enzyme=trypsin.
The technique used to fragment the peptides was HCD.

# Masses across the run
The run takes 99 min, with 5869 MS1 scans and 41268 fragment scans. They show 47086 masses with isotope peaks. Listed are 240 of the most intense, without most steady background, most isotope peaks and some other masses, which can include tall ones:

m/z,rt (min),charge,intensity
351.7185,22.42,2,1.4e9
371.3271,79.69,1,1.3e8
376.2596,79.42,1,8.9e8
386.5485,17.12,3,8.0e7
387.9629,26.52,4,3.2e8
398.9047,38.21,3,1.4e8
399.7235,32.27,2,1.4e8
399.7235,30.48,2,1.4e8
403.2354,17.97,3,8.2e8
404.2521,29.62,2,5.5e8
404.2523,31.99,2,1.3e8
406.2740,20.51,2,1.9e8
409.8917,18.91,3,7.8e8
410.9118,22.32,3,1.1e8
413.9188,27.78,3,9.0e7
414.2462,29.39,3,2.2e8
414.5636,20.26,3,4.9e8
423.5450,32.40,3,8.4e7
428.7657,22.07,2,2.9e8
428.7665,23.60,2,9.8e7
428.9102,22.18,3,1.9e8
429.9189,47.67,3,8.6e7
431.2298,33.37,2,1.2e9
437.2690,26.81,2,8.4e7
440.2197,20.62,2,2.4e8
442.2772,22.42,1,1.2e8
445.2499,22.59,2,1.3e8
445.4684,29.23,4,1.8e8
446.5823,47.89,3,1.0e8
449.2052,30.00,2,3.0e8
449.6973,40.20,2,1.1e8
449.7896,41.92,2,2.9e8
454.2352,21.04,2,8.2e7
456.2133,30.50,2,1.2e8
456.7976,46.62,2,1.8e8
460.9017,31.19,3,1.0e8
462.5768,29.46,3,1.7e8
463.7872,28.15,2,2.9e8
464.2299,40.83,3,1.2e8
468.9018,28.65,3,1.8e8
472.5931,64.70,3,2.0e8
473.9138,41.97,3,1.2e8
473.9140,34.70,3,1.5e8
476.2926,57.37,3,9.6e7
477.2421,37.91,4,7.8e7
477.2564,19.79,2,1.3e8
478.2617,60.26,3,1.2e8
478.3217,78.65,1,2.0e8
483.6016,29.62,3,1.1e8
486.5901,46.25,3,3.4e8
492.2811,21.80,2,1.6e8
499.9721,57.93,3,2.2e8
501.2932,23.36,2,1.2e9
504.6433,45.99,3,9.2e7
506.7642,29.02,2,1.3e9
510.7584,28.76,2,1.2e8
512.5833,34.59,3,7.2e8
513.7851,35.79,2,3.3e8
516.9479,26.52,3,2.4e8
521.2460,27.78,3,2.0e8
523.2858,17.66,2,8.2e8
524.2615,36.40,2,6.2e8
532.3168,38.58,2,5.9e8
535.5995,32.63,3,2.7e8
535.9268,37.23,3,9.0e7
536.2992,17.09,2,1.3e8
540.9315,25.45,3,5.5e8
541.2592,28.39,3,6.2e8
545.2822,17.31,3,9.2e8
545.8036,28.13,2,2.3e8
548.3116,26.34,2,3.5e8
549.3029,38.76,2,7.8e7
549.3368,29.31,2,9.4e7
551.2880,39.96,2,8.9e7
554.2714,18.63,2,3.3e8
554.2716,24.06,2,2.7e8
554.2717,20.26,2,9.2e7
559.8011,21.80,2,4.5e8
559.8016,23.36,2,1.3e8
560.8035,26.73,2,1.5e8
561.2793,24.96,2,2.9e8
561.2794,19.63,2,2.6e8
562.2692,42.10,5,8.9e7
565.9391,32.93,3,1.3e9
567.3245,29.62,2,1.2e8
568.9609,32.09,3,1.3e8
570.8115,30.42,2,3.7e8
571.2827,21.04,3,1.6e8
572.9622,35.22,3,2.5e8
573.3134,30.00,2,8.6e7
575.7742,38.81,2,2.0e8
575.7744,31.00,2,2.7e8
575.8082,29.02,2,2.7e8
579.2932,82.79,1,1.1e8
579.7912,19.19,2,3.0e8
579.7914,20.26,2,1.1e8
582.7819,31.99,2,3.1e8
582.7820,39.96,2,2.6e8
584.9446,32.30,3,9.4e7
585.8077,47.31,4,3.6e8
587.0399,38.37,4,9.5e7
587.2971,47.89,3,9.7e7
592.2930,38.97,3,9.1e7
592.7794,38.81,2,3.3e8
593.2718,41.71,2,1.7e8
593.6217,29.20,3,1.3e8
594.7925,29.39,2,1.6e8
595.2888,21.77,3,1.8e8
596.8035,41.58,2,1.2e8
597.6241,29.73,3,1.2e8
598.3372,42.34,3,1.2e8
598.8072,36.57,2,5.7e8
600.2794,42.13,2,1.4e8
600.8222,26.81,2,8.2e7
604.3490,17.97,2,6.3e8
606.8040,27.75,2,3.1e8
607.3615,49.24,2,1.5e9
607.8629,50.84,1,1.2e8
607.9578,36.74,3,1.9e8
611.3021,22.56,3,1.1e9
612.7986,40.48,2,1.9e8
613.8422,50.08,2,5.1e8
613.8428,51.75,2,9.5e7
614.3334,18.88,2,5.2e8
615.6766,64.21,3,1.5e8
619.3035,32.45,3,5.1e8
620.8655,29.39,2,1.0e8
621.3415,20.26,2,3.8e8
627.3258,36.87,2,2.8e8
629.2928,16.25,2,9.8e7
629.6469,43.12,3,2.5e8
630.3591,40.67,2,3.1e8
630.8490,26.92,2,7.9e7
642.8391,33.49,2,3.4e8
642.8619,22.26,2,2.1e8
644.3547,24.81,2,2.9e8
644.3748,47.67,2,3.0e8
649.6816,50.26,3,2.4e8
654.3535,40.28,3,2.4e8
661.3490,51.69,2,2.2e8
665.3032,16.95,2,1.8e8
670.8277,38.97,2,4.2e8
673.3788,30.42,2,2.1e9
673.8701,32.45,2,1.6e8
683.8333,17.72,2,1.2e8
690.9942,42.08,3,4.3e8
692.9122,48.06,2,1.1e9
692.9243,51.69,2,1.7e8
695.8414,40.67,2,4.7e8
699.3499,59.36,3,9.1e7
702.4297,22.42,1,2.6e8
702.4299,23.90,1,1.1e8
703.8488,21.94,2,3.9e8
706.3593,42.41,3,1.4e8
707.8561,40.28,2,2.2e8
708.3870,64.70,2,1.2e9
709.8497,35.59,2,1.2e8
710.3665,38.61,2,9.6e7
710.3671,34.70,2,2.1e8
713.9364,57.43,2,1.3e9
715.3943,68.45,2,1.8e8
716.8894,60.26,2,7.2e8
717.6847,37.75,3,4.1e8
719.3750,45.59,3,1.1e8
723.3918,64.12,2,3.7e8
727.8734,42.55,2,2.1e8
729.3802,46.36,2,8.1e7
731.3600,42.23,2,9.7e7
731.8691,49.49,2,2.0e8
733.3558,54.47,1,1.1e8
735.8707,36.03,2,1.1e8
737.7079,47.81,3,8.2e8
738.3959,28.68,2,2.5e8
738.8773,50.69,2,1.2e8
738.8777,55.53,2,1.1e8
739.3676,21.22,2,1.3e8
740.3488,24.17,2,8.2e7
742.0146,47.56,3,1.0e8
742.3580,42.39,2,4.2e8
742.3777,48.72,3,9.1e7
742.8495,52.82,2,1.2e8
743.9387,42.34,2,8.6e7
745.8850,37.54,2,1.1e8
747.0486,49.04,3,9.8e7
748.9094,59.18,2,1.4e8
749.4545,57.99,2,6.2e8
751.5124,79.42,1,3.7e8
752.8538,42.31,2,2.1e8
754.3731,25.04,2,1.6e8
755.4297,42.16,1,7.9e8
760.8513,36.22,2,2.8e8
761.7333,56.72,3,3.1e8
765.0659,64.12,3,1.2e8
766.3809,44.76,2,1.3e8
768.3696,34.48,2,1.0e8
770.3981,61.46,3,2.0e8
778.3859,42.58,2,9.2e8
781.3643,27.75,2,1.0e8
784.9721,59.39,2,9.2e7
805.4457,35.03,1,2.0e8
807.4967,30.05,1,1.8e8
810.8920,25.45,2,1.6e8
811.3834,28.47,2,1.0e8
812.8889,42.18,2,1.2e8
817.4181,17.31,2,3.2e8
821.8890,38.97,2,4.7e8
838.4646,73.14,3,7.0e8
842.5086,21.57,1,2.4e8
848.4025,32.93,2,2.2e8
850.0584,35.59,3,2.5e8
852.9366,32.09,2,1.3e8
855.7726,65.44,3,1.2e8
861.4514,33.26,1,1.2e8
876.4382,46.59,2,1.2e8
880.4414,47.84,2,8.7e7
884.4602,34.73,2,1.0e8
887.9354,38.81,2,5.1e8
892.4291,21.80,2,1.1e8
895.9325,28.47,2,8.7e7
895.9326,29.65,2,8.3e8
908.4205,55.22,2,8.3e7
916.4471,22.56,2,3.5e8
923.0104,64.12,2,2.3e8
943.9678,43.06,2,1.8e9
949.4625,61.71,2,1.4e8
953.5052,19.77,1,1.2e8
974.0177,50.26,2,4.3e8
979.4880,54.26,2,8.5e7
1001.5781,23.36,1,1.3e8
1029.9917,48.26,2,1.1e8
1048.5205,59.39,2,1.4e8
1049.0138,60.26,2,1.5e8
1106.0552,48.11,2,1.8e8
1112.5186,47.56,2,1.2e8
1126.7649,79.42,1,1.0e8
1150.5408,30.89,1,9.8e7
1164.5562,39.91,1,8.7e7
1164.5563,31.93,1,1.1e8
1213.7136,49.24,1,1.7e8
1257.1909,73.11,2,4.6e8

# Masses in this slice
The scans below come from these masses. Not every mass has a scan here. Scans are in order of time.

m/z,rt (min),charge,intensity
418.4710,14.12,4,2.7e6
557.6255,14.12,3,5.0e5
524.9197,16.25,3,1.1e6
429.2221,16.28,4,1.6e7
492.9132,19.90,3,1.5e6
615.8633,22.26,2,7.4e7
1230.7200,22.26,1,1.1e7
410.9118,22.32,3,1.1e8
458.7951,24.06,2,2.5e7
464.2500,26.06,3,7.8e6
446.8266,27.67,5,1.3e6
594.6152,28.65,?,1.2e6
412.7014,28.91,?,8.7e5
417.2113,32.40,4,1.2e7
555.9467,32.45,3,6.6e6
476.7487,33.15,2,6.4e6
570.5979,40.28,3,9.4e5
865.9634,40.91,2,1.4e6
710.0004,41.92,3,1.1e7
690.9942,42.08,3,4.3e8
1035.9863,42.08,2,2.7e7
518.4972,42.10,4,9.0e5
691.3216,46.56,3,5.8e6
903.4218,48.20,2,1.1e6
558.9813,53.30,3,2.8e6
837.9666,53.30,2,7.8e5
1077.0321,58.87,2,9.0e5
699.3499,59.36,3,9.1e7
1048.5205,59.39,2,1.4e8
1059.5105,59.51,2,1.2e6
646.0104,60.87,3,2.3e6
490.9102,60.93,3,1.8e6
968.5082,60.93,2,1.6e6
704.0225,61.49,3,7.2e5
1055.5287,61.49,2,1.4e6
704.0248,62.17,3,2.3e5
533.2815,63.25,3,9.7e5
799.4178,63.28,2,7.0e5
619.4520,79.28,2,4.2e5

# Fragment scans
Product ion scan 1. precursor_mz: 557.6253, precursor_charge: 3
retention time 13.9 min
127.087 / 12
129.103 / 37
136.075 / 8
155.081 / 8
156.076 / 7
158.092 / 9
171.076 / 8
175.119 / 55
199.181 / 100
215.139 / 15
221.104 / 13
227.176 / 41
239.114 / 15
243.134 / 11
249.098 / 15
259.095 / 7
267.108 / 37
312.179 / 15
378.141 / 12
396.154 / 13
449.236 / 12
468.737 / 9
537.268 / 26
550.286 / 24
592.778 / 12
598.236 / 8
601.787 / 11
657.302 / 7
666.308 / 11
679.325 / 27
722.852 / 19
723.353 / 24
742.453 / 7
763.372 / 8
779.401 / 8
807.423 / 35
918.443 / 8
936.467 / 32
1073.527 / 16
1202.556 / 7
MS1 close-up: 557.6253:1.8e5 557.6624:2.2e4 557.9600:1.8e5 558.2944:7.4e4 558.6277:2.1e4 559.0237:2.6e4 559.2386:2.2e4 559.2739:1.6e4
Candidate sequences:
#1 ILLEEHEKETHHR, probability 99%
What each peak is:
* 158.092 = y1-NH3
* 175.119 = y1
* 199.181 = a2
* 215.139 = internal-LE-CO
* 221.104 = internal-TH-H2O
* 227.176 = b2
* 239.114 = internal-TH
* 243.134 = internal-LE
* 249.098 = internal-EH-H2O
* 259.095 = internal-EE
* 267.108 = internal-EH
* 312.179 = y2
* 378.141 = internal-EEH-H2O
* 396.154 = internal-EEH
* 449.236 = y3
* 468.737 = y7²⁺
* 537.268 = y8²⁺
* 550.286 = y4
* 592.778 = y9-H2O²⁺
* 601.787 = y9²⁺
* 657.302 = y10-H2O²⁺
* 666.308 = y10²⁺
* 679.325 = y5
* 722.852 = y11²⁺
* 723.353 = y11²⁺ iso1
* 779.401 = y12²⁺
* 807.423 = y6
* 936.467 = y7
* 1073.527 = y8

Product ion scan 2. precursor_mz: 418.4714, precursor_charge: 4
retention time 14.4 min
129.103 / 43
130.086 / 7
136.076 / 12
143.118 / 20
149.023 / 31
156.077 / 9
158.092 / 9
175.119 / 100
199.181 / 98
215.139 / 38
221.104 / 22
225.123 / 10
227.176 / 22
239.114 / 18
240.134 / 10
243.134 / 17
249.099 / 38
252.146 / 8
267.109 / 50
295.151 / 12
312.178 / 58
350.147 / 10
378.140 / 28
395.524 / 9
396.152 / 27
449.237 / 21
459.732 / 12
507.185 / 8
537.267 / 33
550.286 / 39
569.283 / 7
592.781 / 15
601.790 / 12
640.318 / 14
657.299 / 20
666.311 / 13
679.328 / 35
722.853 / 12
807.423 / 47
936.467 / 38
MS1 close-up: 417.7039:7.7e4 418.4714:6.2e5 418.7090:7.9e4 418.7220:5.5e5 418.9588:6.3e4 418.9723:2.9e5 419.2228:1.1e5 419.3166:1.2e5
Same neutral mass as scan 1, at another charge and at about the same time. The peaks in common include that scan's y4, y5, y6, y7, y8²⁺, y9²⁺, y10²⁺ and y11²⁺.
Candidate sequences:
#1 ILLEEHEKETHHR, probability 99%
What each peak is:
* 158.092 = y1-NH3
* 175.119 = y1
* 199.181 = a2
* 215.139 = internal-LE-CO
* 221.104 = internal-TH-H2O
* 225.123 = y3²⁺
* 227.176 = b2
* 239.114 = internal-TH
* 243.134 = internal-LE
* 249.099 = internal-EH-H2O
* 267.109 = internal-EH
* 295.151 = y2-NH3
* 312.178 = y2
* 378.140 = internal-EEH-H2O
* 396.152 = internal-EEH
* 449.237 = y3
* 459.732 = y7-H2O²⁺
* 537.267 = y8²⁺
* 550.286 = y4
* 592.781 = y9-H2O²⁺
* 601.790 = y9²⁺
* 657.299 = y10-H2O²⁺
* 666.311 = y10²⁺
* 679.328 = y5
* 722.853 = y11²⁺
* 807.423 = y6
* 936.467 = y7

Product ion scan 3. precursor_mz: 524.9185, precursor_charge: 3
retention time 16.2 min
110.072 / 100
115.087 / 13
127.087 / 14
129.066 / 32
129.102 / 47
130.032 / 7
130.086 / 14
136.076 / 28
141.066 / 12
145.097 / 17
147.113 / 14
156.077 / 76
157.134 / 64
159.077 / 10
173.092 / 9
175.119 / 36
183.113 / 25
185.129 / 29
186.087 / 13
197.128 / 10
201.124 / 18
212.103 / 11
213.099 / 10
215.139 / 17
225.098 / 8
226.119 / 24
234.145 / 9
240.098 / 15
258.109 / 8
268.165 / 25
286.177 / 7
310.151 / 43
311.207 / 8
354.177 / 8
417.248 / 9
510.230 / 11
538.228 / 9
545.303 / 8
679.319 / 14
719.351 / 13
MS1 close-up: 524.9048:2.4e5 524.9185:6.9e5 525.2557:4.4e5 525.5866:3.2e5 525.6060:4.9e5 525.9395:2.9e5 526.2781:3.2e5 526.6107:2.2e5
Candidate sequences:
#1 ALTAPDTSHPNGTPGH, probability 90%
What each peak is:
* 110.072 = Imm-H
* 141.066 = internal-GT-H2O
* 145.097 = internal-TA-CO
* 156.077 = y1
* 157.134 = a2
* 159.077 = internal-GT
* 173.092 = internal-TA
* 185.129 = b2
* 197.128 = internal-LT-H2O
* 212.103 = internal-PN
* 213.099 = y2
* 215.139 = internal-LT
* 225.098 = internal-SH
* 268.165 = b3-H2O
* 286.177 = b3
* 310.151 = y3
* 538.228 = internal-PDTSH
* 679.319 = y7

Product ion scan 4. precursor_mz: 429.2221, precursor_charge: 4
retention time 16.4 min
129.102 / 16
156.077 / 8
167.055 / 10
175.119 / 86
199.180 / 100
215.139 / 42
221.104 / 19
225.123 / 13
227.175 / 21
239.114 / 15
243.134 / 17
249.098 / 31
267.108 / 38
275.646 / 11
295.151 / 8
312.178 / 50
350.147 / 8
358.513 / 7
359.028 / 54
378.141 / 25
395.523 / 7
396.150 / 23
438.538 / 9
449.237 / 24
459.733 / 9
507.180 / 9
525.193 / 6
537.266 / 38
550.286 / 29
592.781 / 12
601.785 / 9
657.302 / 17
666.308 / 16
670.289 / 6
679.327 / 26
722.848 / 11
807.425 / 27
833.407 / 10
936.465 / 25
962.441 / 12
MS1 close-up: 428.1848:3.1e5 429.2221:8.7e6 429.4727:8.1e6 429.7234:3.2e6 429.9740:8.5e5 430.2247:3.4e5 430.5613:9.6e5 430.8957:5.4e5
Candidate sequences: no peptide assigned

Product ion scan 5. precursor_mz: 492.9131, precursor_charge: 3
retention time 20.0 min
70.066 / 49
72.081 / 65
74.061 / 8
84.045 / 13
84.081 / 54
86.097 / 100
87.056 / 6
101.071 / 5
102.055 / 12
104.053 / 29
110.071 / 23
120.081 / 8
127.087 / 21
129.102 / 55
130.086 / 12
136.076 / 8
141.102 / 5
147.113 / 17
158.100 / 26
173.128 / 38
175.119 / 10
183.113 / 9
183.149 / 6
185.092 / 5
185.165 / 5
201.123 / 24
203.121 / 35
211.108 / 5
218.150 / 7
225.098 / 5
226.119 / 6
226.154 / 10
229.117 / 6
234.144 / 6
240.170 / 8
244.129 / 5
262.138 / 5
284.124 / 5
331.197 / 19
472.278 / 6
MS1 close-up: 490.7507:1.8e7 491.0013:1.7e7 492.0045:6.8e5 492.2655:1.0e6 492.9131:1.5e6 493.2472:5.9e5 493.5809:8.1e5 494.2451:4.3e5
Candidate sequences:
#1 MVSIVEEDDKPSK, probability 90%
What each peak is:
* 70.066 = Imm-P
* 72.081 = Imm-V
* 74.061 = y1²⁺
* 84.045 = Imm-E-H2O
* 84.081 = Imm-K-NH3
* 86.097 = Imm-L/I
* 102.055 = Imm-E
* 104.053 = Imm-M
* 129.102 = y1-H2O
* 130.086 = y1-NH3
* 147.113 = y1
* 173.128 = internal-SI-CO
* 183.113 = internal-SI-H2O
* 185.092 = internal-PS
* 201.123 = internal-SI
* 203.121 = a2
* 211.108 = internal-VE-H2O
* 226.154 = internal-KP
* 229.117 = internal-VE
* 234.144 = y2
* 244.129 = internal-DK
* 331.197 = y3

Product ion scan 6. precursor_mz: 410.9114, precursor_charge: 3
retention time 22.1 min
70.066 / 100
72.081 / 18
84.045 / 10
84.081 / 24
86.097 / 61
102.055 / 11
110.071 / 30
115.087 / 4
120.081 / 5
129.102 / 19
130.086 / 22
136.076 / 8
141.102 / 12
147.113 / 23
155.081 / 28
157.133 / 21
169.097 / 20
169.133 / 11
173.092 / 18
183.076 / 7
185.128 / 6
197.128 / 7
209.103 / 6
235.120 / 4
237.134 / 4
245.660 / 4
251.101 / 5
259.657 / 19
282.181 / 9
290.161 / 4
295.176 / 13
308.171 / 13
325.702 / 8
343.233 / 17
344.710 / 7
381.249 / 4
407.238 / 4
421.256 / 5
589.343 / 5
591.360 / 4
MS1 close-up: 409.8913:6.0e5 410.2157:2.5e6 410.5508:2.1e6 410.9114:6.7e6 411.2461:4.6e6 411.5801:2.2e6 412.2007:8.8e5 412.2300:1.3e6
Candidate sequences:
#1 EAPAIVHAVPVK, probability 90%
What each peak is:
* 70.066 = Imm-P
* 72.081 = Imm-V
* 84.045 = Imm-E-H2O
* 84.081 = Imm-K-NH3
* 86.097 = Imm-L/I
* 102.055 = a1
* 110.071 = Imm-H
* 129.102 = y1-H2O
* 130.086 = y1-NH3
* 141.102 = internal-AP-CO
* 147.113 = y1
* 157.133 = internal-AI-CO
* 169.097 = internal-AP
* 169.133 = internal-VP-CO
* 173.092 = a2
* 183.076 = b2-H2O
* 185.128 = internal-AI
* 197.128 = internal-VP
* 209.103 = internal-HA
* 237.134 = internal-VH
* 282.181 = internal-PAI
* 308.171 = internal-VHA
* 325.702 = y6²⁺
* 343.233 = y3
* 381.249 = internal-PAIV
* 407.238 = internal-VHAV
* 421.256 = internal-AIVH
* 589.343 = internal-PAIVHA

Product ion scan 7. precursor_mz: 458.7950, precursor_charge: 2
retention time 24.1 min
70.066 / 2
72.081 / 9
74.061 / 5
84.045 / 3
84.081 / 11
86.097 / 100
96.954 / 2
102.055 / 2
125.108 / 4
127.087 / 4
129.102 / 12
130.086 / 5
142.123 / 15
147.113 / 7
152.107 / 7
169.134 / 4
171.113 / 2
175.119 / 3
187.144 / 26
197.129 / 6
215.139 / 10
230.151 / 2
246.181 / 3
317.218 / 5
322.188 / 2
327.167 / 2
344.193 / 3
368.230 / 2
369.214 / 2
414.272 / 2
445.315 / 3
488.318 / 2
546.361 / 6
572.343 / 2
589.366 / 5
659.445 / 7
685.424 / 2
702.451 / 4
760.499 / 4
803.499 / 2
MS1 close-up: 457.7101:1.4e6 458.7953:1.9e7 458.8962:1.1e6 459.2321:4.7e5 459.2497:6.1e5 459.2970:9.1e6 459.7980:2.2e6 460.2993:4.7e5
Candidate sequences:
#1 LTLTK[Carbamyl]AVK, probability 90%
What each peak is:
* 72.081 = Imm-V
* 74.061 = Imm-T
* 84.081 = Imm-K-NH3
* 86.097 = Imm-L/I
* 129.102 = y1-H2O
* 130.086 = y1-NH3
* 147.113 = y1
* 171.113 = internal-AV
* 187.144 = a2
* 197.129 = b2-H2O
* 215.139 = b2
* 246.181 = y2
* 317.218 = y3
* 344.193 = internal-TK[Carbamyl]A
* 488.318 = y4
* 572.343 = y5-NH3
* 589.366 = y5
* 685.424 = y6-NH3
* 702.451 = y6
* 803.499 = y7

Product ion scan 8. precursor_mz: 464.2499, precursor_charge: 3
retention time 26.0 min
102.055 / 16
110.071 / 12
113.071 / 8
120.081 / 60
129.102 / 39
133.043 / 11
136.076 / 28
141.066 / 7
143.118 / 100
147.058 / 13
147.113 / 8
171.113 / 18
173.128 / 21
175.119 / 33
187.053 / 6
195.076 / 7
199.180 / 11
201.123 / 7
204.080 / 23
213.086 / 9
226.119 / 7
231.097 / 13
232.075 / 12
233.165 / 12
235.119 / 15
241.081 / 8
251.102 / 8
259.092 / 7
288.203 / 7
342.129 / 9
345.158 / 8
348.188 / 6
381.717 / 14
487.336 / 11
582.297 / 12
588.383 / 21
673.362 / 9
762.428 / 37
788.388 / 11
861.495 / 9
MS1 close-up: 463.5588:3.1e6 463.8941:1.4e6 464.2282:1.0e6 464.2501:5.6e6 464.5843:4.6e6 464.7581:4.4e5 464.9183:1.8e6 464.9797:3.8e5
Candidate sequences: no peptide assigned

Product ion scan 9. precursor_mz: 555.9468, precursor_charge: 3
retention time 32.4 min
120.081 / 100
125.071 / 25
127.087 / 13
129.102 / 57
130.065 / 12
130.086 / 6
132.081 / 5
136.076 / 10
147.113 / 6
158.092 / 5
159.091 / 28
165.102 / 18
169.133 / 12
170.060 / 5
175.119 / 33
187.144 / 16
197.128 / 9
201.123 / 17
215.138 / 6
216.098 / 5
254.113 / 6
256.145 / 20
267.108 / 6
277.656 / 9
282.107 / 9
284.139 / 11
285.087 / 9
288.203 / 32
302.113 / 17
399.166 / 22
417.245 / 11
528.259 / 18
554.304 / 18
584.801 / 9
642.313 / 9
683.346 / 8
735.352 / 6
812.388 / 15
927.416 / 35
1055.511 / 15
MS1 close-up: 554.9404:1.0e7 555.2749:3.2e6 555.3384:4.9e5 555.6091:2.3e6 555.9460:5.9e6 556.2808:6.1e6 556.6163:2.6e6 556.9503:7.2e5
Candidate sequences:
#1 VPWDIKDEEHEIR, probability 99%
What each peak is:
* 158.092 = y1-NH3
* 159.091 = Imm-W
* 169.133 = a2
* 175.119 = y1
* 197.128 = b2
* 256.145 = internal-PW-CO
* 267.108 = internal-EH
* 277.656 = y4²⁺
* 284.139 = internal-PW
* 288.203 = y2
* 302.113 = internal-WD
* 399.166 = internal-PWD
* 417.245 = y3
* 528.259 = y8²⁺
* 554.304 = y4
* 584.801 = y9²⁺
* 642.313 = y10²⁺
* 683.346 = y5
* 735.352 = y11²⁺
* 812.388 = y6
* 927.416 = y7
* 1055.511 = y8

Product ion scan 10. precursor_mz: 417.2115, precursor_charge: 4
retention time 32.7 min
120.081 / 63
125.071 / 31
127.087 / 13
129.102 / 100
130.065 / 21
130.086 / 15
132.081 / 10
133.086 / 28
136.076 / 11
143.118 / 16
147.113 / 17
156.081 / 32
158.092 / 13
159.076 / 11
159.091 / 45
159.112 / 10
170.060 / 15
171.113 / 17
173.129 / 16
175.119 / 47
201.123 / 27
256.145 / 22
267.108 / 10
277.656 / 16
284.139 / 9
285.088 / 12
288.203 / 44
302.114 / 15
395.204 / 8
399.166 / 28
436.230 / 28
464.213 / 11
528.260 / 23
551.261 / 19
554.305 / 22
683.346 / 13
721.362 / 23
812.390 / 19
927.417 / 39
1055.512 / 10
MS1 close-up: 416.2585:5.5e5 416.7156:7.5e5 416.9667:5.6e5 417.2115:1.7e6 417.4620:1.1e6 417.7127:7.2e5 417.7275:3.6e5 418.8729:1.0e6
The same neutral mass as scan 9, in a different charge state and at about the same time. The peaks in common include scan 9's y2, y4, y4²⁺, y5, y6, y7, y8 and y8²⁺.
Candidate sequences:
#1 VPWDIKDEEHEIR, probability 99%
What each peak is:
* 158.092 = y1-NH3
* 159.091 = Imm-W
* 175.119 = y1
* 277.656 = y4²⁺
* 288.203 = y2
* 399.166 = internal-PWD
* 464.213 = y7²⁺
* 528.260 = y8²⁺
* 554.305 = y4
* 683.346 = y5
* 812.390 = y6
* 927.417 = y7
* 1055.512 = y8

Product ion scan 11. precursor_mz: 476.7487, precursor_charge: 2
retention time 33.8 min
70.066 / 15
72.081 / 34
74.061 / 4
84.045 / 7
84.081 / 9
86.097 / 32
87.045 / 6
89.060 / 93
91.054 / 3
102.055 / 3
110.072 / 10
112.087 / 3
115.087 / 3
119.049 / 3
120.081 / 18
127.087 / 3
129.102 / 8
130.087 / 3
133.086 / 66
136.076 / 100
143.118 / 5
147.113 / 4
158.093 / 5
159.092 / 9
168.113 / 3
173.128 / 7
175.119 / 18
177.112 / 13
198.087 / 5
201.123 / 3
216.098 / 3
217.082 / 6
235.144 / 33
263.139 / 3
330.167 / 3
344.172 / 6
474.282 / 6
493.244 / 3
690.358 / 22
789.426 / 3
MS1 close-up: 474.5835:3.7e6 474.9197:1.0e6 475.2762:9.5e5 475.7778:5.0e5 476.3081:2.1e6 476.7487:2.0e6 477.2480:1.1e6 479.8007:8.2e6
Candidate sequences:
#1 YVSELWR, probability 98%
What each peak is:
* 72.081 = Imm-V
* 84.045 = Imm-E-H2O
* 86.097 = Imm-L/I
* 102.055 = Imm-E
* 112.087 = Imm-R-NH3
* 136.076 = Imm-Y
* 158.093 = y1-NH3
* 159.092 = Imm-W
* 175.119 = y1
* 217.082 = internal-SE
* 235.144 = a2
* 263.139 = b2
* 330.167 = internal-SEL
* 344.172 = y2-NH3
* 474.282 = y3
* 690.358 = y5
* 789.426 = y6

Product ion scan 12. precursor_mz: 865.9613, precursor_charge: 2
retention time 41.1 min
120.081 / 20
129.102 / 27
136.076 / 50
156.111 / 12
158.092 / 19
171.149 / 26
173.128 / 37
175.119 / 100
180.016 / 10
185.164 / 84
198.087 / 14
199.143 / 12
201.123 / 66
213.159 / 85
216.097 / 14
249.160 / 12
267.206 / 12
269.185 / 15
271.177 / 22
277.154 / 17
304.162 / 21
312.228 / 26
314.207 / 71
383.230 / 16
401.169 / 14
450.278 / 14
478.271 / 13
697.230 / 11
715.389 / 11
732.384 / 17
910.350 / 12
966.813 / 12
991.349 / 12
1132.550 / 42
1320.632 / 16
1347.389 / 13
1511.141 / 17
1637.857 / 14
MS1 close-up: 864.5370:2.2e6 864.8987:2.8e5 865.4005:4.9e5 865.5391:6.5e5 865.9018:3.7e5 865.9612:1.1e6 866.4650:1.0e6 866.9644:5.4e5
Candidate sequences:
#1 LVVVSTPSSELSVEER, probability 90%
What each peak is:
* 158.092 = y1-NH3
* 171.149 = internal-VV-CO
* 173.128 = internal-LS-CO
* 175.119 = y1
* 185.164 = a2
* 199.143 = internal-VV
* 201.123 = internal-LS
* 213.159 = b2
* 304.162 = y2
* 312.228 = b3
* 401.169 = internal-PSSE
* 732.384 = y6
* 1132.550 = y10
* 1320.632 = y12

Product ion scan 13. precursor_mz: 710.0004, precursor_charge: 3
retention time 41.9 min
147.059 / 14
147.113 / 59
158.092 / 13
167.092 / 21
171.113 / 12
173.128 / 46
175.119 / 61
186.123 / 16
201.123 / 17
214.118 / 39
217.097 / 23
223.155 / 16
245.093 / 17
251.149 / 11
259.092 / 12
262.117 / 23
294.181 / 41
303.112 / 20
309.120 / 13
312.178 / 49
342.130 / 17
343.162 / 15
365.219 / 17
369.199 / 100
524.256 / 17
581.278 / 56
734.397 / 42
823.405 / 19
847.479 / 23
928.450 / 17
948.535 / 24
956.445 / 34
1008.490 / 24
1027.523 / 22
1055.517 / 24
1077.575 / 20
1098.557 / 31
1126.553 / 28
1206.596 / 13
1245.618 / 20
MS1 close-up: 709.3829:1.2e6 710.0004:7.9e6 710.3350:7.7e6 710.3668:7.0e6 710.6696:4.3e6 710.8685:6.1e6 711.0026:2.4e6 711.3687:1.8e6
Candidate sequences:
#1 FNQC[Carbamidomethyl]QLDTINALEPDH[Carbamidomethyl]R, probability 30%
#2 FNQC[Carbamidomethyl]QLDTINALEPD[Carbamidomethyl]HR, probability 5%
The doubt is over which residue is modified.
What each peak is for the leading candidate:
* 158.092 = y1-NH3
* 175.119 = y1
* 245.093 = b2-NH3
* 262.117 = b2
* 342.130 = internal-EPD
* 369.199 = y2
* 581.278 = y4
* 823.405 = y6
* 1008.490 = y8

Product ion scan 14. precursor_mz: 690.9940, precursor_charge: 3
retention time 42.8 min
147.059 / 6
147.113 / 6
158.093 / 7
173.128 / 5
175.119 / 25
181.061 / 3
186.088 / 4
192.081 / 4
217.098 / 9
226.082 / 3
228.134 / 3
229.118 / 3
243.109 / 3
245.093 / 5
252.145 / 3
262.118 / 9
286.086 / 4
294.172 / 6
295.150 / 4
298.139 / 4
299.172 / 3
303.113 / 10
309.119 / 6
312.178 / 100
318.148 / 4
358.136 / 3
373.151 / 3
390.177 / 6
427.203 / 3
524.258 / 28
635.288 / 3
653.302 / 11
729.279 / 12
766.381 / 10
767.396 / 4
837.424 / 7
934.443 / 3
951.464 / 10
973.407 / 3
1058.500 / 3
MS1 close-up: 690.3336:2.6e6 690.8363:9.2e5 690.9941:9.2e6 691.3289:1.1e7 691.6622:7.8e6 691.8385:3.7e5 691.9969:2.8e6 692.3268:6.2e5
Candidate sequences:
#1 FNQC[Carbamidomethyl]QLDTINALEPDHR, probability 99%
What each peak is:
* 158.093 = y1-NH3
* 175.119 = y1
* 186.088 = internal-NA
* 228.134 = internal-IN
* 229.118 = internal-LD
* 243.109 = internal-NQ
* 245.093 = b2-NH3
* 262.118 = b2
* 295.150 = y2-NH3
* 299.172 = internal-INA
* 312.178 = y2
* 318.148 = y5-H2O²⁺
* 373.151 = b3-NH3
* 390.177 = b3
* 427.203 = y3
* 524.258 = y4
* 635.288 = y5-H2O
* 653.302 = y5
* 766.381 = y6
* 837.424 = y7
* 934.443 = y8-NH3
* 951.464 = y8

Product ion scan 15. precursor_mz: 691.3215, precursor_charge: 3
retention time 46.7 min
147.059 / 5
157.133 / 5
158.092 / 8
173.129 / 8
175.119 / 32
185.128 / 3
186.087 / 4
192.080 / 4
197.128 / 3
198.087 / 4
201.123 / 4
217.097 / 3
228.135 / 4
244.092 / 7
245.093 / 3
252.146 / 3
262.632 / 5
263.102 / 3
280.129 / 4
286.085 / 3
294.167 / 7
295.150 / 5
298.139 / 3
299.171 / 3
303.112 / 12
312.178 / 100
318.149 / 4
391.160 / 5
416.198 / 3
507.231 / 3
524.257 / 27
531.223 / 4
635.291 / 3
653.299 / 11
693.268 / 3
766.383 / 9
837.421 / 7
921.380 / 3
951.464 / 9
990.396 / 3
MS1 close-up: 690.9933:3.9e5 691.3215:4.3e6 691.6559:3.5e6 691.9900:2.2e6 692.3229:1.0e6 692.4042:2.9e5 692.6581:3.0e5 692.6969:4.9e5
Against scan 14, this peptide measures about 0.98 Da heavier. Recurring here: scan 14's y1, y2, y4, y5, y6, y7 and y8. Shifted by that mass: that scan's b2 to 263.102, b3 to 391.160.
Candidate sequences:
#1 FN[Deamidated]QC[Carbamidomethyl]QLDTINALEPDHR, probability 90%
#2 FNQ[Deamidated]C[Carbamidomethyl]QLDTINALEPDHR, probability 5%
The doubt is over which residue is modified.
What each peak is for the leading candidate:
* 157.133 = internal-AL-CO
* 158.092 = y1-NH3
* 175.119 = y1
* 185.128 = internal-AL
* 186.087 = internal-NA
* 228.135 = internal-IN
* 244.092 = internal-N[Deamidated]Q
* 245.093 = b2-H2O
* 262.632 = y4²⁺
* 263.102 = b2
* 294.167 = y2-H2O
* 295.150 = y2-NH3
* 299.171 = internal-INA
* 312.178 = y2
* 318.149 = y5-H2O²⁺
* 391.160 = b3
* 507.231 = y4-NH3
* 524.257 = y4
* 635.291 = y5-H2O
* 653.299 = y5
* 766.383 = y6
* 837.421 = y7
* 951.464 = y8
* 990.396 = b8-H2O

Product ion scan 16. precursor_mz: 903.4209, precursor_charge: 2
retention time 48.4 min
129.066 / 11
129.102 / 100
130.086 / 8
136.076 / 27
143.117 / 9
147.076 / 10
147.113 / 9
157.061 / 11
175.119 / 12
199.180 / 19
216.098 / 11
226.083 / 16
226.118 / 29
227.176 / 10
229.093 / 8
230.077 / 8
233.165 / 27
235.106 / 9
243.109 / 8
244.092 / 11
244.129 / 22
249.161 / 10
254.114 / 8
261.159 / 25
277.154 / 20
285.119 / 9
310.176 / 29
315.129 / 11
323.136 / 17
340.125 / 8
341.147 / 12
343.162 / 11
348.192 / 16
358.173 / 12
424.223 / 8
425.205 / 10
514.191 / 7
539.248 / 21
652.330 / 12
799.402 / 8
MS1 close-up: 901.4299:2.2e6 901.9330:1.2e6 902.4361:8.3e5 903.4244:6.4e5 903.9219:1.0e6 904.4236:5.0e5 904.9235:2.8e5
Candidate sequences:
#1 SSQNNEAYLFINDKY, probability 90%
What each peak is:
* 136.076 = Imm-Y
* 147.076 = a2
* 157.061 = b2-H2O
* 285.119 = b3-H2O
* 310.176 = y2
* 315.129 = internal-NEA
* 343.162 = internal-IND
* 348.192 = internal-AYL
* 358.173 = internal-NDK
* 424.223 = internal-YLF
* 425.205 = y3
* 514.191 = b5-NH3
* 539.248 = y4
* 652.330 = y5
* 799.402 = y6

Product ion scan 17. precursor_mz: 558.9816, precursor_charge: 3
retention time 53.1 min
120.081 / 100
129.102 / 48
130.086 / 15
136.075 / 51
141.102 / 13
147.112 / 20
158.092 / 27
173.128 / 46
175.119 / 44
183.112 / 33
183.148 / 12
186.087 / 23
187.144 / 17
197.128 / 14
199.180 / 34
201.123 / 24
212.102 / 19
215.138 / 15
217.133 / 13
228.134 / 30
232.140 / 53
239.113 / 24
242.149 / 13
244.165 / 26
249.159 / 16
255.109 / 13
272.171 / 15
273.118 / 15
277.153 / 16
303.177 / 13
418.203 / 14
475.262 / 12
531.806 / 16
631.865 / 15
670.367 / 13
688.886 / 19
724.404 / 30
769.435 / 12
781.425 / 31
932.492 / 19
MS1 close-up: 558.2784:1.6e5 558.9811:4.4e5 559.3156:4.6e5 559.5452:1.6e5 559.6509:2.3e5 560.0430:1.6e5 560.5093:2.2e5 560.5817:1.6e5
Candidate sequences:
#1 INANSLLYVIRGEGR, probability 99%
What each peak is:
* 136.075 = Imm-Y
* 158.092 = y1-NH3
* 175.119 = y1
* 228.134 = b2
* 232.140 = y2
* 255.109 = internal-ANS-H2O
* 273.118 = internal-ANS
* 418.203 = y4
* 475.262 = y8²⁺
* 531.806 = y9²⁺
* 631.865 = y11²⁺
* 670.367 = y6-NH3
* 688.886 = y12²⁺
* 724.404 = y13²⁺
* 769.435 = y7-NH3
* 781.425 = y14²⁺
* 932.492 = y8-NH3

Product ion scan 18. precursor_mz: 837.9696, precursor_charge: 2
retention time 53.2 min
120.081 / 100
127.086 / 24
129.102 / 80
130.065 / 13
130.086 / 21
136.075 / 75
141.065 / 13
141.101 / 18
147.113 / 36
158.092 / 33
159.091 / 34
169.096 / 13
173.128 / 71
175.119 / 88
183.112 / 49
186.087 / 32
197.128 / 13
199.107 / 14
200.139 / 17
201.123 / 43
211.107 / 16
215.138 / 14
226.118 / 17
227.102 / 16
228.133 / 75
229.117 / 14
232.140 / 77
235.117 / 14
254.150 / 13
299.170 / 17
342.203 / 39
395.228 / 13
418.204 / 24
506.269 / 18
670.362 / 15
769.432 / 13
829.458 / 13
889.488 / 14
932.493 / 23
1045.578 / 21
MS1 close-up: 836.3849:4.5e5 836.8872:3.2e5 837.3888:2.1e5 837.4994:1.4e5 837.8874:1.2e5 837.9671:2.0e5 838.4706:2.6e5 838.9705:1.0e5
The same neutral mass as scan 17, at another charge and at about the same time. Shared peaks include that scan's b2, y1, y2 and y4.
Candidate sequences:
#1 INANSLLYVIRGEGR, probability 90%
What each peak is:
* 136.075 = Imm-Y
* 158.092 = y1-NH3
* 173.128 = internal-SL-CO
* 175.119 = y1
* 183.112 = internal-SL-H2O
* 186.087 = internal-NA
* 200.139 = a2
* 201.123 = internal-SL
* 211.107 = b2-NH3
* 228.133 = b2
* 232.140 = y2
* 299.170 = b3
* 418.204 = y4
* 670.362 = y6-NH3
* 769.432 = y7-NH3
* 829.458 = prec-NH3²⁺
* 932.493 = y8-NH3
* 1045.578 = y9-NH3

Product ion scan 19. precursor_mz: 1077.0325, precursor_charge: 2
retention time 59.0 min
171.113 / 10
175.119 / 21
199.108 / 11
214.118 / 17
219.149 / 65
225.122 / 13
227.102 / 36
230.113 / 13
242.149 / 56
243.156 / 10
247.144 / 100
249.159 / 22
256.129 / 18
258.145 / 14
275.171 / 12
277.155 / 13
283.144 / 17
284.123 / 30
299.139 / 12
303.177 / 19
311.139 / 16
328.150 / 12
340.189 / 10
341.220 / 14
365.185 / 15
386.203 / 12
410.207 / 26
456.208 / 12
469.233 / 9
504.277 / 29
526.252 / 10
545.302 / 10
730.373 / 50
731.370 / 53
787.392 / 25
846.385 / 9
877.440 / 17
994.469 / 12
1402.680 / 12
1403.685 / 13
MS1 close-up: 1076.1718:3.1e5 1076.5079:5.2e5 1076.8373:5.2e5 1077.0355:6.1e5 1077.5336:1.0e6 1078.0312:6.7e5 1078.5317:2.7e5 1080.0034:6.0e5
Candidate sequences: not identified

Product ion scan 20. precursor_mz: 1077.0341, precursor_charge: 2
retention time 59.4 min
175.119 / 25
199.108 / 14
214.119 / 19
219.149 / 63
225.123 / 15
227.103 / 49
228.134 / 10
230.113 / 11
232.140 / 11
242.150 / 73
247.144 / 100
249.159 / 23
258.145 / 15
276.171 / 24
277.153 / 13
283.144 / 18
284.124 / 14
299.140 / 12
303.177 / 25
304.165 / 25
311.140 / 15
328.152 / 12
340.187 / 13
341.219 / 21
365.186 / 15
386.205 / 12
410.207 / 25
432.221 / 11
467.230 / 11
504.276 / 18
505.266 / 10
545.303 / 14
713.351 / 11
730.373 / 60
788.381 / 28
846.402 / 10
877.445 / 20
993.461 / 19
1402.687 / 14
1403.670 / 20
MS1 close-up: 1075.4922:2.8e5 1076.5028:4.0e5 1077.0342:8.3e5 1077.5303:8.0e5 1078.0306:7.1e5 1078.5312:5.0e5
Candidate sequences:
#1 VFYLGGNPEIE[Carbamidomethyl]FPETQQK, probability 20%
#2 VFYLGGNPE[Carbamidomethyl]IEFPETQQK, probability 20%
The doubt is over which residue is modified.
What each peak is for the leading candidate:
* 219.149 = a2
* 228.134 = internal-LGG
* 247.144 = b2
* 258.145 = y2-NH3
* 328.152 = internal-PET
* 340.187 = internal-PEI
* 386.205 = y3-NH3
* 410.207 = b3
* 504.276 = y4
* 713.351 = y6-NH3
* 730.373 = y6
* 877.445 = y7
* 1402.687 = y11

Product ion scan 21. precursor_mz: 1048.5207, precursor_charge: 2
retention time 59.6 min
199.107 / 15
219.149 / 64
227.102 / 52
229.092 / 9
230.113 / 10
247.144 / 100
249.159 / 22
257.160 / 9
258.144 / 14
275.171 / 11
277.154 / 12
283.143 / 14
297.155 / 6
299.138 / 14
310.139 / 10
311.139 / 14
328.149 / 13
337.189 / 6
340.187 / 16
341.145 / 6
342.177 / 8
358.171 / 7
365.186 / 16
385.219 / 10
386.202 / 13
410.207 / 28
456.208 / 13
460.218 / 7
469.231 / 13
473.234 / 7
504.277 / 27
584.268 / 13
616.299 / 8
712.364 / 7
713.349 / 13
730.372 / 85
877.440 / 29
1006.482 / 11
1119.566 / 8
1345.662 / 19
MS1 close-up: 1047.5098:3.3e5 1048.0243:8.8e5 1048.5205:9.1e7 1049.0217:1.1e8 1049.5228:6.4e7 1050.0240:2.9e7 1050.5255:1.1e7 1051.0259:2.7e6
Candidate sequences:
#1 VFYLGGNPEIEFPETQQK, probability 99%
What each peak is:
* 199.107 = internal-PE-CO
* 219.149 = a2
* 227.102 = internal-PE
* 229.092 = internal-GGN
* 230.113 = internal-TQ
* 247.144 = b2
* 249.159 = internal-YL-CO
* 257.160 = y2-H2O
* 258.144 = y2-NH3
* 275.171 = y2
* 277.154 = internal-YL
* 283.143 = internal-FY-CO
* 310.139 = internal-PET-H2O
* 311.139 = internal-FY
* 328.149 = internal-PET
* 340.187 = internal-PEI
* 341.145 = internal-NPE
* 342.177 = internal-LGGN
* 358.171 = internal-TQQ
* 385.219 = y3-H2O
* 386.202 = y3-NH3
* 410.207 = b3
* 456.208 = internal-PETQ
* 469.231 = internal-PEIE
* 504.277 = y4
* 584.268 = internal-PETQQ
* 616.299 = y5-NH3
* 712.364 = y6-H2O
* 713.349 = y6-NH3
* 730.372 = y6
* 877.440 = y7
* 1006.482 = y8
* 1119.566 = y9
* 1345.662 = y11

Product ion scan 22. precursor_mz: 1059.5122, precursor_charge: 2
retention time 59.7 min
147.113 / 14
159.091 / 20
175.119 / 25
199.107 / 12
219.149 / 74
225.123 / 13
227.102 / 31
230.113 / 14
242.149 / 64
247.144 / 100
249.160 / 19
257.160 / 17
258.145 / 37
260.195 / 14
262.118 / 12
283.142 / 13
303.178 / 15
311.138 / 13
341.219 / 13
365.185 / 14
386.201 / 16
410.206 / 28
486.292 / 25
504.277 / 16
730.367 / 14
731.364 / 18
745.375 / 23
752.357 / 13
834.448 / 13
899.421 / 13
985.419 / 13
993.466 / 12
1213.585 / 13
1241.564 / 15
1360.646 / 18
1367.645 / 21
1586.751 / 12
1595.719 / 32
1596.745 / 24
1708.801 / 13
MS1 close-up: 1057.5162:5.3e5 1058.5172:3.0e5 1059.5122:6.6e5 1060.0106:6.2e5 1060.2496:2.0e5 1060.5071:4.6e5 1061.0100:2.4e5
Candidate sequences:
#1 VFYLGGNPEIEFPETQQK + a sodium ion in place of a proton (+21.982 Da) (site open), probability 40%
What each peak is:
* 147.113 = y1
* 199.107 = internal-PE-CO
* 219.149 = a2
* 227.102 = internal-PE
* 230.113 = internal-TQ
* 247.144 = b2
* 257.160 = y2-H2O
* 258.145 = y2-NH3
* 283.142 = internal-FY-CO
* 311.138 = internal-FY
* 386.201 = y3-NH3
* 410.206 = b3
* 504.277 = y4
* 730.367 = y6
* 1213.585 = a11
* 1241.564 = b11
* 1367.645 = y11
* 1595.719 = y14
* 1596.745 = b14-H2O
* 1708.801 = y15

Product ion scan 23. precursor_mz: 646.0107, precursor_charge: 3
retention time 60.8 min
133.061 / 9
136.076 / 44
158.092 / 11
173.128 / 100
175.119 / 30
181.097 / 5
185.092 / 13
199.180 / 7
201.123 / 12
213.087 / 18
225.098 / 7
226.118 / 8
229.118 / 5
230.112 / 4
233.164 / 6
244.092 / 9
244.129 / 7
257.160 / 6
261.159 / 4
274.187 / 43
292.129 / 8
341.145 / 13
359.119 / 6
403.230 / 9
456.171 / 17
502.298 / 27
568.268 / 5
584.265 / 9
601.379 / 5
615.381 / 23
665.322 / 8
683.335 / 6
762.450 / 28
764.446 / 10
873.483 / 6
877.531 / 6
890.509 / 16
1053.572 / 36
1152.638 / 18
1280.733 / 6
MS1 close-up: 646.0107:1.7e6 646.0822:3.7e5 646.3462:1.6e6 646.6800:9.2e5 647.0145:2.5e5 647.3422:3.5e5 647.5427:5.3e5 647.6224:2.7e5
Candidate sequences:
#1 SIPDQDKVYQFIVEVR, probability 99%
What each peak is:
* 136.076 = Imm-Y
* 158.092 = y1-NH3
* 173.128 = a2
* 175.119 = y1
* 185.092 = internal-PD-CO
* 201.123 = b2
* 213.087 = internal-PD
* 229.118 = internal-VE
* 233.164 = internal-FI-CO
* 244.092 = internal-DQ
* 244.129 = internal-DK
* 257.160 = y2-NH3
* 261.159 = internal-FI
* 274.187 = y2
* 292.129 = internal-YQ
* 341.145 = internal-PDQ
* 359.119 = internal-DQD
* 403.230 = y3
* 456.171 = internal-PDQD
* 502.298 = y4
* 584.265 = internal-PDQDK
* 615.381 = y5
* 683.335 = internal-PDQDKV
* 762.450 = y6
* 873.483 = y7-NH3
* 890.509 = y7
* 1053.572 = y8
* 1152.638 = y9
* 1280.733 = y10

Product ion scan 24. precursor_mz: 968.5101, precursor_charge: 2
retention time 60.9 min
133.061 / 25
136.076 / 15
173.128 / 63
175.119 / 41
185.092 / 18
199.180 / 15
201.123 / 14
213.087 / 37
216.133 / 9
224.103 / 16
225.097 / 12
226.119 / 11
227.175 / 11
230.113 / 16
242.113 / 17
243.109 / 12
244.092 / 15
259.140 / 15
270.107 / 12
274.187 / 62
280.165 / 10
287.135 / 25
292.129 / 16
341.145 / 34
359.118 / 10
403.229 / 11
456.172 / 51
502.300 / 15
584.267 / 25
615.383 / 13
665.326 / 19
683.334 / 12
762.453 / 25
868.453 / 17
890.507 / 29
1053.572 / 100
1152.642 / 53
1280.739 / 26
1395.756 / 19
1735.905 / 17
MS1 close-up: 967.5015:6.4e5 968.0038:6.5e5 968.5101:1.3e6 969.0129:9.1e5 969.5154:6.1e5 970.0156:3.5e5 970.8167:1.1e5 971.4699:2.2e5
The same neutral mass as scan 23, in a different charge state and at about the same time. Shared peaks include that scan's y3, y4, y5, y6, y7, y8, y9 and y10.
Candidate sequences:
#1 SIPDQDKVYQFIVEVR, probability 99%
What each peak is:
* 136.076 = Imm-Y
* 173.128 = a2
* 175.119 = y1
* 185.092 = internal-PD-CO
* 201.123 = b2
* 213.087 = internal-PD
* 244.092 = internal-DQ
* 274.187 = y2
* 280.165 = b3-H2O
* 292.129 = internal-YQ
* 341.145 = internal-PDQ
* 359.118 = internal-DQD
* 403.229 = y3
* 456.172 = internal-PDQD
* 502.300 = y4
* 584.267 = internal-PDQDK
* 615.383 = y5
* 683.334 = internal-PDQDKV
* 762.453 = y6
* 868.453 = y14²⁺
* 890.507 = y7
* 1053.572 = y8
* 1152.642 = y9
* 1280.739 = y10
* 1395.756 = y11
* 1735.905 = y14

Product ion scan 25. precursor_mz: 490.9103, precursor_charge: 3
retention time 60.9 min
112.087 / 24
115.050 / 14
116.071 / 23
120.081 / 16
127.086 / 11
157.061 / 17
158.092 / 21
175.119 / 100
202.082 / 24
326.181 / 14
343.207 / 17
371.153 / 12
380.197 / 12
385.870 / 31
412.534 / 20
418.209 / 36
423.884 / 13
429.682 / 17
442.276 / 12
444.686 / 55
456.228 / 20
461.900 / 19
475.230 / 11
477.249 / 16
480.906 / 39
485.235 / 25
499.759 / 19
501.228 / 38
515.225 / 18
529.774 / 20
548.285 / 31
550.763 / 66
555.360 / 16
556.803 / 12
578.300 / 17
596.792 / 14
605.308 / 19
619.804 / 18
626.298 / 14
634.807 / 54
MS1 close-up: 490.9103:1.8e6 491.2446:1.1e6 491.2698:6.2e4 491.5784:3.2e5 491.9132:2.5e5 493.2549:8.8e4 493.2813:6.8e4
Candidate sequences:
#1 NAK[Carbamidomethyl]IDM[Oxidation]FKGSMR, probability 20%
#2 NNHRM[Oxidation]TRPIC[Carbamidomethyl]R, probability 15%
#3 [Carbamidomethyl]-NAKIDM[Oxidation]FKGSMR, probability 5%
What each peak is for the leading candidate:
* 112.087 = Imm-R-NH3
* 120.081 = Imm-F
* 158.092 = a2
* 175.119 = y1
* 343.207 = a3
* 485.235 = prec-NH3³⁺
* 550.763 = y9²⁺
* 578.300 = y5
* 634.807 = y10-NH3²⁺

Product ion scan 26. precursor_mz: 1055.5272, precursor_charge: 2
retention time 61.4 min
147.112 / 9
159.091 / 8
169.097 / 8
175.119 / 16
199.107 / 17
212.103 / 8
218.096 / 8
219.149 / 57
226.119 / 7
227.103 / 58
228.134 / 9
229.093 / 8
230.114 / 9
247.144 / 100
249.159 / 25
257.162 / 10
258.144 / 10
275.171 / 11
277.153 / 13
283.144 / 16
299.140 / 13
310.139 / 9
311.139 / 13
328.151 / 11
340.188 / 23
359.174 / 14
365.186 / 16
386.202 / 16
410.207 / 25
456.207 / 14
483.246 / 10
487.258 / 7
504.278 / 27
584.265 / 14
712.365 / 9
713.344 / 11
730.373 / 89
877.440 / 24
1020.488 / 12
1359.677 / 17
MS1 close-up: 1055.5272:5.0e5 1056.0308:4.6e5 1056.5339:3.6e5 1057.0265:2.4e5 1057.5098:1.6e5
Compared with scan 21, the neutral mass is about 14.01 Da heavier. The peaks in common include that scan's b2, b3, y2, y4, y6 and y7. Shifted by that mass: scan 21's y11 to 1359.677.
Candidate sequences:
#1 VFYLGGNPEIE[Methyl]FPETQQK, probability 85%
#2 VFYLGGNPE[Methyl]IEFPETQQK, probability 5%
The doubt is over which residue is modified.
What each peak is for the leading candidate:
* 147.112 = y1
* 199.107 = internal-PE-CO
* 212.103 = internal-NP
* 219.149 = a2
* 227.103 = internal-PE
* 228.134 = internal-LGG
* 229.093 = internal-GGN
* 230.114 = internal-TQ
* 247.144 = b2
* 249.159 = internal-YL-CO
* 257.162 = y2-H2O
* 258.144 = y2-NH3
* 275.171 = y2
* 277.153 = internal-YL
* 283.144 = internal-FY-CO
* 310.139 = internal-PET-H2O
* 311.139 = internal-FY
* 328.151 = internal-PET
* 340.188 = internal-PEI
* 386.202 = y3-NH3
* 410.207 = b3
* 456.207 = internal-PETQ
* 483.246 = internal-PEIE[Methyl]
* 504.278 = y4
* 584.265 = internal-PETQQ
* 712.365 = y6-H2O
* 713.344 = y6-NH3
* 730.373 = y6
* 877.440 = y7
* 1359.677 = y11

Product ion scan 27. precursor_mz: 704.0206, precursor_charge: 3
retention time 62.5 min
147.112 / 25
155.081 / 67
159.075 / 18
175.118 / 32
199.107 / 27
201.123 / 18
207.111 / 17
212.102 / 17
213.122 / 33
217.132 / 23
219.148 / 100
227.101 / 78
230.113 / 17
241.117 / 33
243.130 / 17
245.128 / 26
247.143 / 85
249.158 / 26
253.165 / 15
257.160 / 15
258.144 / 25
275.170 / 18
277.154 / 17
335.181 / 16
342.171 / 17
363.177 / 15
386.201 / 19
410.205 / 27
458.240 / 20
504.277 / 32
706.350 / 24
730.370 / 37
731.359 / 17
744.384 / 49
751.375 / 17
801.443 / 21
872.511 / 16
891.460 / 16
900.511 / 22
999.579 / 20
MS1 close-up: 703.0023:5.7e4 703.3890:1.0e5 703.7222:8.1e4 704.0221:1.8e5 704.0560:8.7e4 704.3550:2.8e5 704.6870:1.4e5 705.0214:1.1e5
Candidate sequences:
#1 VFYLGGNPEIEFPE[Methyl]TQQK, probability 35%
What each peak is:
* 147.112 = y1
* 219.148 = a2
* 247.143 = b2
* 257.160 = y2-H2O
* 258.144 = y2-NH3
* 275.170 = y2
* 386.201 = y3-NH3
* 410.205 = b3
* 504.277 = y4
* 744.384 = y6
* 751.375 = b7
* 891.460 = y7

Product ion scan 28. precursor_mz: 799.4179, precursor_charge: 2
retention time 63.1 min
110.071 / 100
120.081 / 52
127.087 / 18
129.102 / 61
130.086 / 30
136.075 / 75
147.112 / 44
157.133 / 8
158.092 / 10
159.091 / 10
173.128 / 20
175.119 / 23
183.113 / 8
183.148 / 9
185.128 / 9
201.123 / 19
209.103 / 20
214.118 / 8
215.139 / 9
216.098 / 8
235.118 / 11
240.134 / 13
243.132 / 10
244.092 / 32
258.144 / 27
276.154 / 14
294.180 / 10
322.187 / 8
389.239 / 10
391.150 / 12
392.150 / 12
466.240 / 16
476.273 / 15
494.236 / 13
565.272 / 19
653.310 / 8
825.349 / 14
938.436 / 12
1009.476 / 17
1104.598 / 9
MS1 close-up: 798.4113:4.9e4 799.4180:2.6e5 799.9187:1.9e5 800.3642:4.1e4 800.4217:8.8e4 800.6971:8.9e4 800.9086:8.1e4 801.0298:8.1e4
Candidate sequences:
#1 GDALHAMELALSLEK, probability 99%
What each peak is:
* 110.071 = Imm-H
* 129.102 = y1-H2O
* 130.086 = y1-NH3
* 147.112 = y1
* 157.133 = internal-AL-CO
* 173.128 = internal-LS-CO
* 183.113 = internal-LS-H2O
* 185.128 = internal-AL
* 201.123 = internal-LS
* 209.103 = internal-HA
* 215.139 = internal-EL-CO
* 216.098 = a3
* 243.132 = internal-EL
* 244.092 = b3
* 258.144 = y2-H2O
* 276.154 = y2
* 322.187 = internal-ALH
* 389.239 = y3
* 466.240 = a5
* 476.273 = y4
* 494.236 = b5
* 565.272 = b6
* 825.349 = b8
* 938.436 = b9
* 1009.476 = b10
* 1104.598 = y10

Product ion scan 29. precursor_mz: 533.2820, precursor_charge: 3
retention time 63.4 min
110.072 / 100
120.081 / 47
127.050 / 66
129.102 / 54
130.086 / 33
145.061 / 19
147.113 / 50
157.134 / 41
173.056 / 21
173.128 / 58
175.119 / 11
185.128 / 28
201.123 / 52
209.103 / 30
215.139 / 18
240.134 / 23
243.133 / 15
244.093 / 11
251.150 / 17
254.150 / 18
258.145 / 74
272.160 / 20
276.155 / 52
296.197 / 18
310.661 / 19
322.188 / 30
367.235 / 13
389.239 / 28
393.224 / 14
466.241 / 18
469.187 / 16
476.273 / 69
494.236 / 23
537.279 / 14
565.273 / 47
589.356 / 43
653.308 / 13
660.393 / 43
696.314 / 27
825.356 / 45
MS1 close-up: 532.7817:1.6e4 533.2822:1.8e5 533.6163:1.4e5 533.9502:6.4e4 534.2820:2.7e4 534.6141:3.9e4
Same neutral mass as scan 28, in a different charge state and at about the same time. Shared peaks include that scan's b3, b5, b6, b8, y1, y2, y3 and y4.
Candidate sequences:
#1 GDALHAMELALSLEK, probability 99%
What each peak is:
* 110.072 = Imm-H
* 129.102 = y1-H2O
* 130.086 = y1-NH3
* 145.061 = a2
* 147.113 = y1
* 157.134 = internal-AL-CO
* 173.056 = b2
* 173.128 = internal-LS-CO
* 185.128 = internal-AL
* 201.123 = internal-LS
* 209.103 = internal-HA
* 215.139 = internal-EL-CO
* 243.133 = internal-EL
* 244.093 = b3
* 251.150 = internal-LH
* 254.150 = internal-ALS-H2O
* 258.145 = y2-H2O
* 272.160 = internal-ALS
* 276.155 = y2
* 322.188 = y6-NH3²⁺
* 389.239 = y3
* 393.224 = internal-ALHA
* 466.241 = a5
* 469.187 = internal-HAME
* 476.273 = y4
* 494.236 = b5
* 537.279 = a6
* 565.273 = b6
* 589.356 = y5
* 660.393 = y6
* 696.314 = b7
* 825.356 = b8

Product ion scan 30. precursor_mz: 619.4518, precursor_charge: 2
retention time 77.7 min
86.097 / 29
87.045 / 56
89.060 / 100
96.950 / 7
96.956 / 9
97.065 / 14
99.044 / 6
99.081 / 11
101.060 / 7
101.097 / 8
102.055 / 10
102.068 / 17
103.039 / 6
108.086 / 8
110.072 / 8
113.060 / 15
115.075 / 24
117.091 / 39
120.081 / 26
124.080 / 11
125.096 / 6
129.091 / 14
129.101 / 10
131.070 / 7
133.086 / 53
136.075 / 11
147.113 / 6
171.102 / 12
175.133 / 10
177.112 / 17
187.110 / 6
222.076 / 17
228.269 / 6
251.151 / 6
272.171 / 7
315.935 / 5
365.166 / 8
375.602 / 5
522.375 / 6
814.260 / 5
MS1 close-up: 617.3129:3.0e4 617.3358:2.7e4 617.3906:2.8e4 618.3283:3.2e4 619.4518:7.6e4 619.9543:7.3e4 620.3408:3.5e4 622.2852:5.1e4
Candidate sequences: not identified

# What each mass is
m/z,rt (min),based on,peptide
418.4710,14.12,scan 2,ILLEEHEKETHHR
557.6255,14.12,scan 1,ILLEEHEKETHHR
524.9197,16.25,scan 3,ALTAPDTSHPNGTPGH
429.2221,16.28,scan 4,no label
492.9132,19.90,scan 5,MVSIVEEDDKPSK
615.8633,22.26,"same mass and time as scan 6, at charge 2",EAPAIVHAVPVK
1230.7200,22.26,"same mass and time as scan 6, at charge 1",EAPAIVHAVPVK
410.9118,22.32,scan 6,EAPAIVHAVPVK
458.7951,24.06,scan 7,LTLTK[Carbamyl]AVK
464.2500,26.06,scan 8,no label
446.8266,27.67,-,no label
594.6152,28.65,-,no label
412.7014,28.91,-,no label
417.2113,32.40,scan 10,VPWDIKDEEHEIR
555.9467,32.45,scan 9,VPWDIKDEEHEIR
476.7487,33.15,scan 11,YVSELWR
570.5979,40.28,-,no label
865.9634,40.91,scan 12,LVVVSTPSSELSVEER
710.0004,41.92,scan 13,FNQC[Carbamidomethyl]QLDTINALEPDH[Carbamidomethyl]R (only a guess)
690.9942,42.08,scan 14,FNQC[Carbamidomethyl]QLDTINALEPDHR
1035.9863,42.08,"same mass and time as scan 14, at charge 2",FNQC[Carbamidomethyl]QLDTINALEPDHR
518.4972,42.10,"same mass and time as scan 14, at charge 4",FNQC[Carbamidomethyl]QLDTINALEPDHR
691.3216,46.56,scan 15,FN[Deamidated]QC[Carbamidomethyl]QLDTINALEPDHR (site uncertain)
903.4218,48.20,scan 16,SSQNNEAYLFINDKY
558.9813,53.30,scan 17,INANSLLYVIRGEGR
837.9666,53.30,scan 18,INANSLLYVIRGEGR
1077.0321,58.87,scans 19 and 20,VFYLGGNPEIE[Carbamidomethyl]FPETQQK (only a guess)
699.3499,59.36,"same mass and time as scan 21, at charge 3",VFYLGGNPEIEFPETQQK
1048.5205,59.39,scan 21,VFYLGGNPEIEFPETQQK
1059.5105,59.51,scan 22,"VFYLGGNPEIEFPETQQK plus a sodium ion in place of a proton (+21.982 Da), site not determined (only a guess)"
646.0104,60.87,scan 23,SIPDQDKVYQFIVEVR
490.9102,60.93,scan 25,NAK[Carbamidomethyl]IDM[Oxidation]FKGSMR (only a guess)
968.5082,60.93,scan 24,SIPDQDKVYQFIVEVR
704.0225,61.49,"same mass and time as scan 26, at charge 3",VFYLGGNPEIE[Methyl]FPETQQK (site uncertain)
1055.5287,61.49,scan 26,VFYLGGNPEIE[Methyl]FPETQQK (site uncertain)
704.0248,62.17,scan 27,VFYLGGNPEIEFPE[Methyl]TQQK (only a guess)
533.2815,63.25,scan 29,GDALHAMELALSLEK
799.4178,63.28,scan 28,GDALHAMELALSLEK
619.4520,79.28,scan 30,no label